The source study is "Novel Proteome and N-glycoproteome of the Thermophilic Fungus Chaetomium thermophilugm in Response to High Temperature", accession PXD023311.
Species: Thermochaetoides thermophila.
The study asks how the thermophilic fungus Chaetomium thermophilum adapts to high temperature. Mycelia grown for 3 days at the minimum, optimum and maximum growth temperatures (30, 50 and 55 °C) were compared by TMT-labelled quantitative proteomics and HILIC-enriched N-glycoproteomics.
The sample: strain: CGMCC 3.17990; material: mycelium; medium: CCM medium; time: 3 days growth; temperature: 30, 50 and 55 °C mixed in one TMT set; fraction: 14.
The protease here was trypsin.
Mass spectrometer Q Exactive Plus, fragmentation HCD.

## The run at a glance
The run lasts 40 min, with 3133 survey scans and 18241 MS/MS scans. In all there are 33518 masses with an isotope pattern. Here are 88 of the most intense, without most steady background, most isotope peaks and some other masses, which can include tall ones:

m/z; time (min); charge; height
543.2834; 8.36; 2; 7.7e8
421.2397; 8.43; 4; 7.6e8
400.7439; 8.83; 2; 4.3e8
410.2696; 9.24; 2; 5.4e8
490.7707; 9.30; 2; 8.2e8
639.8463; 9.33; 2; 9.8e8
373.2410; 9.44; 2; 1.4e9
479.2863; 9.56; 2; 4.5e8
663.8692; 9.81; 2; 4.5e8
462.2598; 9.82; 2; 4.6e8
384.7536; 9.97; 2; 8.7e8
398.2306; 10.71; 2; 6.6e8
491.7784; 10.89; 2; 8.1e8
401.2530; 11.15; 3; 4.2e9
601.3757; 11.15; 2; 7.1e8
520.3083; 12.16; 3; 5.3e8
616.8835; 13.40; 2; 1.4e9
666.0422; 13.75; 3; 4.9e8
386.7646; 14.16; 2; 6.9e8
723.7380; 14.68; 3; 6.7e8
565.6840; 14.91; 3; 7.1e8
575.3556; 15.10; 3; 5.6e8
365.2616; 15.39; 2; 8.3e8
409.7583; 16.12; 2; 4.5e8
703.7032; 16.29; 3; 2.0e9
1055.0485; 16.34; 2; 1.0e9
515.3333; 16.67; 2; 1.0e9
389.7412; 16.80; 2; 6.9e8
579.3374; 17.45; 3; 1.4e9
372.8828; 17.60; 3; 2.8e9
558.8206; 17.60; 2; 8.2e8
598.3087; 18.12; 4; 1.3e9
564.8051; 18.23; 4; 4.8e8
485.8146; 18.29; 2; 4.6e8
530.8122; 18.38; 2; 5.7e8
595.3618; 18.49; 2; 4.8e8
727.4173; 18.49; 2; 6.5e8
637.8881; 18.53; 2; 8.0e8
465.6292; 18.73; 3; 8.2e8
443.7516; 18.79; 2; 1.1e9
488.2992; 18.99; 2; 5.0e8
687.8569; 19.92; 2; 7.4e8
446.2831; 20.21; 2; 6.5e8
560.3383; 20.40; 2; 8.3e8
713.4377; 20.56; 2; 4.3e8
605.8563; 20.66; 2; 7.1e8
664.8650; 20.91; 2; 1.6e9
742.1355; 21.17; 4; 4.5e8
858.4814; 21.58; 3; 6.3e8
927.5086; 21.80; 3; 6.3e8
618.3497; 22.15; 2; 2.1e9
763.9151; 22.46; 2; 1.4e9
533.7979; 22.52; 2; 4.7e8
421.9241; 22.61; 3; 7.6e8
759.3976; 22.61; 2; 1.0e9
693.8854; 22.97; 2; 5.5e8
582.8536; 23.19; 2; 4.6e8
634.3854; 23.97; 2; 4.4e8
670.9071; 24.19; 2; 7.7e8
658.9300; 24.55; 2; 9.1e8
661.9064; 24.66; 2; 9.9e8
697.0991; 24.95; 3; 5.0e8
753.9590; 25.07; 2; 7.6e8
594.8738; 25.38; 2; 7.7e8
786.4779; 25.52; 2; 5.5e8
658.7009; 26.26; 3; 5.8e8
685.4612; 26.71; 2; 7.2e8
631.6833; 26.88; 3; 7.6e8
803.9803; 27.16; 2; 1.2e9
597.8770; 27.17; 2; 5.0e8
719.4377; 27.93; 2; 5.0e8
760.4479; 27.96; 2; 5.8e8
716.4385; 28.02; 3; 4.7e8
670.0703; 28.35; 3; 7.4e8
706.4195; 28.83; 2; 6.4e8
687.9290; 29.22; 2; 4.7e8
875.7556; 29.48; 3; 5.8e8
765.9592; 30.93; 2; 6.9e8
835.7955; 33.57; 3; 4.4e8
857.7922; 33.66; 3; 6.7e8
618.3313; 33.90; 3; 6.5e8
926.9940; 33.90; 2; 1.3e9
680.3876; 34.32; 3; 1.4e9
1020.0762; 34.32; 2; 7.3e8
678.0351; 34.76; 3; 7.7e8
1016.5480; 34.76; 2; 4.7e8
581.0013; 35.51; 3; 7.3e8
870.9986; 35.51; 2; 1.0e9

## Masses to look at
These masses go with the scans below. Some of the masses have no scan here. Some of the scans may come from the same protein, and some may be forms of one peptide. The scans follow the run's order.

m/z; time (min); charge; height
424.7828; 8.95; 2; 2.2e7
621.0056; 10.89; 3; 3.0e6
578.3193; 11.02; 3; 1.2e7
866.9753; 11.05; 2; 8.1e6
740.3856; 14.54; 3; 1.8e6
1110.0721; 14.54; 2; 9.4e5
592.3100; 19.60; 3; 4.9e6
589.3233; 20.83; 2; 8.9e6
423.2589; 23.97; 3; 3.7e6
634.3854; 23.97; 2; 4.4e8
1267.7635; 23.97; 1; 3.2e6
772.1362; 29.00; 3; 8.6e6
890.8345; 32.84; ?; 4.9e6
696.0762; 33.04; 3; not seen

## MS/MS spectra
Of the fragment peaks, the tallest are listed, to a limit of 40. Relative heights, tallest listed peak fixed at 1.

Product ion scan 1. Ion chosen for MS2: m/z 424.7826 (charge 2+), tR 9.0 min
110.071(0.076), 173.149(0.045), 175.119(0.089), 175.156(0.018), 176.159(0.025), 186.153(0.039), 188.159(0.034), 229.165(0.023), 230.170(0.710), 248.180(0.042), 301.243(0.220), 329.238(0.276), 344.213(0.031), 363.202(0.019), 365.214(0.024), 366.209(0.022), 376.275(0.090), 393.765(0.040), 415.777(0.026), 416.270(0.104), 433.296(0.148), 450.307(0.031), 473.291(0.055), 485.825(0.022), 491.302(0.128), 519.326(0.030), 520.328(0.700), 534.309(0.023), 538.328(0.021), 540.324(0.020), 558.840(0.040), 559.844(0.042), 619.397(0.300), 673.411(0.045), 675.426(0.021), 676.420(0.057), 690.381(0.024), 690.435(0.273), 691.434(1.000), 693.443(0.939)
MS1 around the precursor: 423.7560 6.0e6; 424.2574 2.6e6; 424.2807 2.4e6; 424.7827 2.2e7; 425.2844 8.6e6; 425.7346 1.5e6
Fragment ions: nothing assigned
Plausible peptides: not identified

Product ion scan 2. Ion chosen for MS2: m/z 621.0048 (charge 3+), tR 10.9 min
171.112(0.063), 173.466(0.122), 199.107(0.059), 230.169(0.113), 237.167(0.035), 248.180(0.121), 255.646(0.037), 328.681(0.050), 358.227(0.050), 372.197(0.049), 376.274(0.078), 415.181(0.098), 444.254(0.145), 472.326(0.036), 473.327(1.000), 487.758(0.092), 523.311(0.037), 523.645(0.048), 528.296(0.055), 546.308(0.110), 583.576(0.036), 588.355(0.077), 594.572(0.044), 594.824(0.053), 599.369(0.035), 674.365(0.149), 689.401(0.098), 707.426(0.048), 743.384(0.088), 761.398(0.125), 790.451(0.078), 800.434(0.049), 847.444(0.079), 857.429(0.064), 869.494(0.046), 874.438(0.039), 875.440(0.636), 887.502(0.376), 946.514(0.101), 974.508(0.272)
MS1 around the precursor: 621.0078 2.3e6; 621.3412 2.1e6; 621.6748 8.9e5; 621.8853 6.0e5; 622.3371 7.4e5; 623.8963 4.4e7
Fragment ions: 376.274 is y1; 473.327 is y2; 237.167 is y2^2; 588.355 is y3; 689.401 is y4; 790.451 is y5; 887.502 is y6; 444.254 is y6^2; 358.227 is b1; 546.308 is b3; 674.365 is b4; 761.398 is b5; 875.440 is b6; 974.508 is b7; 869.494 is y6-H2O; 528.296 is b3-H2O; 743.384 is b5-H2O; 857.429 is b6-H2O; 847.444 is a6; 946.514 is a7; 171.112 is internal PT-CO; 199.107 is internal PT; 415.181 is internal PTTD; 230.169 is cleaved tag
Plausible peptides:
* [+229.1629]-QSTQSNVPTTDPK[+229.1629] (prob. 99%)

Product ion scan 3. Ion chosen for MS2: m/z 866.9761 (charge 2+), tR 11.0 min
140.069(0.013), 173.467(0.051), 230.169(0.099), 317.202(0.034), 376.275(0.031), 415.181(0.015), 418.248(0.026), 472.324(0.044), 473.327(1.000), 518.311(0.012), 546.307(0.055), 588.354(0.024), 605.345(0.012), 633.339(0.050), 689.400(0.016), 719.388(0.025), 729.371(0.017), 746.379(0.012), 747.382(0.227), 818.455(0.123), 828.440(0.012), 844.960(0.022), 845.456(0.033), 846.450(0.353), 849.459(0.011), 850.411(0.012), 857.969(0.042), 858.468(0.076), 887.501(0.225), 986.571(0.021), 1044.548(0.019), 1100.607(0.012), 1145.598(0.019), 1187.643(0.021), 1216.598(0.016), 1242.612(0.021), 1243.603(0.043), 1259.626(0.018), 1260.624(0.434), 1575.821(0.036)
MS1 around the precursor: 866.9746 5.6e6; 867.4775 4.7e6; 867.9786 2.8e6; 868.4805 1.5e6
Relative to scan 2, the neutral mass is about 128.05 Da lighter. Recurring here: that scan's y1, y2, y3, y4 and y6. Shifted by that mass: that scan's b3 to 418.248 (b2 here), b4 to 546.307 (b3 here), b5 to 633.339 (b4 here), b6 to 747.382 (b5 here), b7 to 846.450 (b6 here).
Fragment ions: 376.275 is y1; 473.327 is y2; 588.354 is y3; 689.400 is y4; 887.501 is y6; 986.571 is y7; 1100.607 is y8; 1187.643 is y9; 317.202 is b1; 418.248 is b2; 546.307 is b3; 633.339 is b4; 747.382 is b5; 846.450 is b6; 1044.548 is b8; 1145.598 is b9; 1260.624 is b10; 729.371 is b5-H2O; 828.440 is b6-H2O; 1242.612 is b10-H2O; 1243.603 is b10-NH3; 518.311 is a3; 605.345 is a4; 719.388 is a5; 818.455 is a6; 857.969 is prec-H2O^2; 858.468 is prec-NH3^2; 415.181 is internal PTTD; 230.169 is cleaved tag
Plausible peptides:
* [+229.1629]-STQSNVPTTDPK[+229.1629] (prob. 99%)

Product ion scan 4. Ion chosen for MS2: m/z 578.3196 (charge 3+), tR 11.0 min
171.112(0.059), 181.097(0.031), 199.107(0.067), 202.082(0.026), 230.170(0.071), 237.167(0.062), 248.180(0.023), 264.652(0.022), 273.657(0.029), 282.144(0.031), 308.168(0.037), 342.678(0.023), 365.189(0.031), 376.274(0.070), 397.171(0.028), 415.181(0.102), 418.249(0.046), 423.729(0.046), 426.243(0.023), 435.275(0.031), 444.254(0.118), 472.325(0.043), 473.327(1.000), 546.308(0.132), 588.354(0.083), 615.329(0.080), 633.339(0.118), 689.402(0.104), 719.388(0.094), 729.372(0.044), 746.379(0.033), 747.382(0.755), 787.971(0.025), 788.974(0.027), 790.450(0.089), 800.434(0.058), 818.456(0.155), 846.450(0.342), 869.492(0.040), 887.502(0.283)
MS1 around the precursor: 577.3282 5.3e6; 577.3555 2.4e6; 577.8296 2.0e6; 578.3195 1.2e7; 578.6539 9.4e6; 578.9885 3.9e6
The same neutral mass as scan 3, in a different charge state and at about the same time. Shared peaks include that scan's b4, b5, b6, y1, y2, y3, y4 and y6.
Fragment ions: 376.274 is y1; 473.327 is y2; 237.167 is y2^2; 588.354 is y3; 689.402 is y4; 790.450 is y5; 887.502 is y6; 444.254 is y6^2; 418.249 is b2; 546.308 is b3; 633.339 is b4; 747.382 is b5; 846.450 is b6; 869.492 is y6-H2O; 615.329 is b4-H2O; 729.372 is b5-H2O; 719.388 is a5; 818.456 is a6; 171.112 is internal PT-CO; 181.097 is internal PT-H2O; 199.107 is internal PT; 202.082 is internal SN; 415.181 is internal PTTD; 230.170 is cleaved tag
Plausible peptides:
* [+229.1629]-STQSNVPTTDPK[+229.1629] (prob. 99%)

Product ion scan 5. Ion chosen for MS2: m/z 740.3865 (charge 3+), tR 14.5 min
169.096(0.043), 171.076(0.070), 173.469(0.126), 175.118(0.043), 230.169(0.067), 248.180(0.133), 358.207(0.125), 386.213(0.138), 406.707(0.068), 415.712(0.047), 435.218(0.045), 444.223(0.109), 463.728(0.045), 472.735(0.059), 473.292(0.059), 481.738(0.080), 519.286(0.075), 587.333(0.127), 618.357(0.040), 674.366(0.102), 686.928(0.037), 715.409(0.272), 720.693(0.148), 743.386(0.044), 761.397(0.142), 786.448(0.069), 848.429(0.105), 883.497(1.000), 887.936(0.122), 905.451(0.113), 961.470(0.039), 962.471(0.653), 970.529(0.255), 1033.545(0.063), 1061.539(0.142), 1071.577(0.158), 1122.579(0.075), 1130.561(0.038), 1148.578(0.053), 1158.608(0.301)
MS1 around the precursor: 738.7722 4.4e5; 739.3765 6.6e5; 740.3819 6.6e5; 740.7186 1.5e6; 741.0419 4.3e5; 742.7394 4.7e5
Fragment ions: 175.118 is y1; 519.286 is y5; 618.357 is y6; 715.409 is y7; 358.207 is y7^2; 786.448 is y8; 883.497 is y9; 970.529 is y10; 1071.577 is y11; 1158.608 is y12; 473.292 is b3; 587.333 is b4; 674.366 is b5; 761.397 is b6; 848.429 is b7; 905.451 is b8; 962.471 is b9; 1061.539 is b10; 1148.578 is b11; 743.386 is b6-H2O; 1130.561 is b11-H2O; 1033.545 is a10; 169.096 is internal PA; 230.169 is cleaved tag
Plausible peptides:
* [+229.1629]-GSVNSSSGGVSTSPAPVGSLSR (prob. 99%)

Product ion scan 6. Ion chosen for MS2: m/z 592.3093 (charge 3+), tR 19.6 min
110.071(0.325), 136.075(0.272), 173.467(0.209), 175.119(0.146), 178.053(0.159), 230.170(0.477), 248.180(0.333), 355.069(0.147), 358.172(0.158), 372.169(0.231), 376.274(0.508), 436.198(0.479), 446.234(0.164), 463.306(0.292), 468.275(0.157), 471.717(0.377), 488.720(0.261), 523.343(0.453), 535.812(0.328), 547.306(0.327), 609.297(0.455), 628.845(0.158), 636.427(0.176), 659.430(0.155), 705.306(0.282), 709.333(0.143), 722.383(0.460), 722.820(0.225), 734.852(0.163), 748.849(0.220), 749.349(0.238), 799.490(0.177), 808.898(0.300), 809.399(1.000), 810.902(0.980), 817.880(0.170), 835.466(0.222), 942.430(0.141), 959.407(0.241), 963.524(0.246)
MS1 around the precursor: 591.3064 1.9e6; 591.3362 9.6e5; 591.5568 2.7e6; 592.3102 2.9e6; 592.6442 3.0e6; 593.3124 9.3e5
Fragment ions: 376.274 is y1; 523.343 is y2; 636.427 is y3; 799.490 is y4; 535.812 is y6^2; 628.845 is y8^2; 705.306 is b4; 488.720 is b6^2; 959.407 is b6-NH3; 136.075 is imm. Y; 230.170 is cleaved tag
Plausible peptides:
* [+229.1629]-C[+57.0215]EADRDYLFK[+229.1629] (prob. 99%)

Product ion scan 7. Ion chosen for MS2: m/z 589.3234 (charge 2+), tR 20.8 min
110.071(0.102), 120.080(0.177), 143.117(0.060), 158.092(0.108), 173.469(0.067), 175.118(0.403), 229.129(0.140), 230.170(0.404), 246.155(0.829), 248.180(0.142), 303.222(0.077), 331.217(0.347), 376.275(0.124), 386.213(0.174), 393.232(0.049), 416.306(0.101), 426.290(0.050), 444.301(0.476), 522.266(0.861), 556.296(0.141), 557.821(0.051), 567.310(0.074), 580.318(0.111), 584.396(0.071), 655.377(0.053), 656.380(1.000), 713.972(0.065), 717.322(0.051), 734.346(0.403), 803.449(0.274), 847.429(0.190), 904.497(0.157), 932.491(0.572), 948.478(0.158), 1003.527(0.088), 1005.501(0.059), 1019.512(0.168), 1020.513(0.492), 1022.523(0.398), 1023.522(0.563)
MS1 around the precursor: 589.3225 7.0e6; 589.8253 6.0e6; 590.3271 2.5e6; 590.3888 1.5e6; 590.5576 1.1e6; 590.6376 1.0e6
Fragment ions: 175.118 is y1; 246.155 is y2; 522.266 is y4; 734.346 is y6; 847.429 is y7; 331.217 is b1; 444.301 is b2; 656.380 is b4; 803.449 is b5; 932.491 is b6; 1003.527 is b7; 158.092 is y1-NH3; 229.129 is y2-NH3; 717.322 is y6-NH3; 426.290 is b2-H2O; 303.222 is a1; 416.306 is a2; 904.497 is a6; 580.318 is prec-H2O^2; 120.080 is imm. F; 230.170 is cleaved tag
Plausible peptides:
* [+229.1629]-TLPDFEAR (prob. 99%)

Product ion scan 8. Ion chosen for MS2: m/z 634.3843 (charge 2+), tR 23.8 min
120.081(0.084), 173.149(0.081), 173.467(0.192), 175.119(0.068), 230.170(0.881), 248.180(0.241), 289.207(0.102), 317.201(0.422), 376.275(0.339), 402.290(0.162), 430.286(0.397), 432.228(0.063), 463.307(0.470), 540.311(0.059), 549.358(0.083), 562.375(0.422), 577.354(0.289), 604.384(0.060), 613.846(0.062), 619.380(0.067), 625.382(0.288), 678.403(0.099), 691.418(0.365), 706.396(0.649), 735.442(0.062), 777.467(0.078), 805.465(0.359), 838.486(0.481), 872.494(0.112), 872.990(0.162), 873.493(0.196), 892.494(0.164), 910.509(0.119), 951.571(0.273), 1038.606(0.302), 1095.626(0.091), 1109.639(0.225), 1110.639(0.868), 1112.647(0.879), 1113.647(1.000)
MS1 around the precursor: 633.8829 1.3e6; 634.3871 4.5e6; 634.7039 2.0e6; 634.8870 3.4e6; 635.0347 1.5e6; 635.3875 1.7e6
Fragment ions: 376.275 is y1; 463.307 is y2; 562.375 is y3; 691.418 is y4; 838.486 is y5; 951.571 is y6; 317.201 is b1; 430.286 is b2; 577.354 is b3; 706.396 is b4; 805.465 is b5; 892.494 is b6; 289.207 is a1; 402.290 is a2; 549.358 is a3; 678.403 is a4; 777.467 is a5; 625.382 is prec-H2O^2; 120.081 is imm. F; 230.170 is cleaved tag
Plausible peptides:
* [+229.1629]-SLFEVSK[+229.1629] (prob. 99%)

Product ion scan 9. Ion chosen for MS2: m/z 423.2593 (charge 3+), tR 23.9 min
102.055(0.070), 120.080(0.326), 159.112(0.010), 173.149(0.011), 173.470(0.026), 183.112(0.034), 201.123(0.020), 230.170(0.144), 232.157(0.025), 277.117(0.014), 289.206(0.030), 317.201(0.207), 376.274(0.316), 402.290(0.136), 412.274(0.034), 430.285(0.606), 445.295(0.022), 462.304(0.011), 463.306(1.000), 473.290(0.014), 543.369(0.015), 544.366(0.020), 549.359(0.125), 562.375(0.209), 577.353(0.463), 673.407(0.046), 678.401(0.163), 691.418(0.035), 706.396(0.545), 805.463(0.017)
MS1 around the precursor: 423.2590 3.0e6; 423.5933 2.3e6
Same neutral mass as scan 8, in a different charge state and at about the same time. Shared peaks include scan 8's b2, b3, b4, b5, y1, y2, y3 and y4.
Fragment ions: 376.274 is y1; 463.306 is y2; 232.157 is y2^2; 562.375 is y3; 691.418 is y4; 317.201 is b1; 430.285 is b2; 577.353 is b3; 706.396 is b4; 805.463 is b5; 445.295 is y2-H2O; 544.366 is y3-H2O; 673.407 is y4-H2O; 412.274 is b2-H2O; 289.206 is a1; 402.290 is a2; 549.359 is a3; 678.401 is a4; 277.117 is internal FE; 102.055 is imm. E; 120.080 is imm. F; 230.170 is cleaved tag
Plausible peptides:
* [+229.1629]-SLFEVSK[+229.1629] (prob. 99%)

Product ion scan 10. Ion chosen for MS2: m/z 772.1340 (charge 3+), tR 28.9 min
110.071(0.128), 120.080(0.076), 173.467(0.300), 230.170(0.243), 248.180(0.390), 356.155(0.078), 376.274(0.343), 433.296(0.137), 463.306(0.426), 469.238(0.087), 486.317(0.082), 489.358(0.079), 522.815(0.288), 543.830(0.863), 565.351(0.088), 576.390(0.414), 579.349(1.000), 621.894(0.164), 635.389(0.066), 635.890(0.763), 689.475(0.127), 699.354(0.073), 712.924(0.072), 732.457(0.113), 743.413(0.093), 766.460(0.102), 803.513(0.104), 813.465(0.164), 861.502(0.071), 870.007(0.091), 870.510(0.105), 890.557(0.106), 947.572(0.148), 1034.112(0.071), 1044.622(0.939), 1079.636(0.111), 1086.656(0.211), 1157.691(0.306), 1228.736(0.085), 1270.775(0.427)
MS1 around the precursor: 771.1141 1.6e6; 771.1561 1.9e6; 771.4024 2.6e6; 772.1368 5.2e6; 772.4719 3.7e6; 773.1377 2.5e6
Fragment ions: 376.274 is y1; 463.306 is y2; 576.390 is y3; 689.475 is y4; 803.513 is y5; 890.557 is y6; 947.572 is y7; 1044.622 is y8; 522.815 is y8^2; 1228.736 is y10; 486.317 is b7^2; 1086.656 is b8; 543.830 is b8^2; 1157.691 is b9; 579.349 is b9^2; 1270.775 is b10; 635.890 is b10^2; 712.924 is b12^2; 813.465 is b14^2; 870.007 is b15^2; 861.502 is b15-NH3^2; 766.460 is prec-NH3^3; 230.170 is cleaved tag; 870.510 is b15^2 iso1
Plausible peptides:
* TK[+229.1629]AQSIIDALPGSNLLSK[+229.1629] (prob. 90%)

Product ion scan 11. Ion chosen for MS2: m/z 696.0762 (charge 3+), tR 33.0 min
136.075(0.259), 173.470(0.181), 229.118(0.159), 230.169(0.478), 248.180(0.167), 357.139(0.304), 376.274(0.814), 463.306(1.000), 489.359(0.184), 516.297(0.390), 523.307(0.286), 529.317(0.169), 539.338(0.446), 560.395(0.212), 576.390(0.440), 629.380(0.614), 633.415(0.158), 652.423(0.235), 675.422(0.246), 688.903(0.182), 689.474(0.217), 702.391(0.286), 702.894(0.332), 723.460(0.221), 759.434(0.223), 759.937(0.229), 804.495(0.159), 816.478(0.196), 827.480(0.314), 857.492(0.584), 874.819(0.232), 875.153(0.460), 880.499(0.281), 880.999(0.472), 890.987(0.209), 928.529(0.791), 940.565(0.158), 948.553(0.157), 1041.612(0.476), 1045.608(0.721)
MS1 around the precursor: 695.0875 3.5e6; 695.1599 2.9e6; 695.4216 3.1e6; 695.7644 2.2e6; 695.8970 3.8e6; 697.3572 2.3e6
Compared with scan 10, the neutral mass is about 228.17 Da lighter. The peaks in common include scan 10's y1, y2, y3 and y4.
Fragment ions: 376.274 is y1; 463.306 is y2; 576.390 is y3; 689.474 is y4; 804.495 is y5; 948.553 is y7; 1045.608 is y8; 523.307 is y8^2; 516.297 is b3; 629.380 is b4; 857.492 is b6; 928.529 is b7; 1041.612 is b8; 229.118 is internal ID; 357.139 is internal PGSN[+0.9840]; 230.169 is cleaved tag
Plausible peptides:
* [+229.1629]-AQSIIDALPGSN[+0.9840]LLSK[+229.1629] (prob. 98%)

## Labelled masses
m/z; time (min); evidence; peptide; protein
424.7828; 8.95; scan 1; unlabelled; -
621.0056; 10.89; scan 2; [+229.1629]-QSTQSNVPTTDPK[+229.1629]; ATP synthase subunit 4 (G0RZL3)
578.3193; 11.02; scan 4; [+229.1629]-STQSNVPTTDPK[+229.1629]; ATP synthase subunit 4 (G0RZL3)
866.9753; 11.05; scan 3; [+229.1629]-STQSNVPTTDPK[+229.1629]; ATP synthase subunit 4 (G0RZL3)
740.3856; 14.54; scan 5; [+229.1629]-GSVNSSSGGVSTSPAPVGSLSR; RING-type E3 ubiquitin transferase (G0SCN1)
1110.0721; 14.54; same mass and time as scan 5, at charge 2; [+229.1629]-GSVNSSSGGVSTSPAPVGSLSR; RING-type E3 ubiquitin transferase (G0SCN1)
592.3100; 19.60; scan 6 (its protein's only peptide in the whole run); [+229.1629]-C[+57.0215]EADRDYLFK[+229.1629]; Mitochondrial inner membrane protease ATP23 (G0S437) (rests on one peptide)
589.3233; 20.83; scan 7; [+229.1629]-TLPDFEAR; RING-type E3 ubiquitin transferase (G0SCN1)
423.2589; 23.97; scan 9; [+229.1629]-SLFEVSK[+229.1629]; ATP synthase subunit 4 (G0RZL3)
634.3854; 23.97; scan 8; [+229.1629]-SLFEVSK[+229.1629]; ATP synthase subunit 4 (G0RZL3)
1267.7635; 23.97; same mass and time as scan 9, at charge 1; [+229.1629]-SLFEVSK[+229.1629]; ATP synthase subunit 4 (G0RZL3)
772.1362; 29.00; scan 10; TK[+229.1629]AQSIIDALPGSNLLSK[+229.1629]; ATP synthase subunit 4 (G0RZL3)
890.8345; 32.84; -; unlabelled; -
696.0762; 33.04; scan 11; [+229.1629]-AQSIIDALPGSN[+0.9840]LLSK[+229.1629]; ATP synthase subunit 4 (G0RZL3)

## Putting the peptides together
- Scans 2, 3, 4, 8, 9, 10 and 11: 5 peptides of ATP synthase subunit 4 (CTHT_0003360, G0RZL3, Chaetomium thermophilum). These scans cover residues 36-66 and 158-164 of its 247 residues.
- Scans 5 and 7: 2 peptides of RING-type E3 ubiquitin transferase (CTHT_0057820, G0SCN1, Chaetomium thermophilum). These scans cover residues 174-195 and 472-479 of its 585 residues.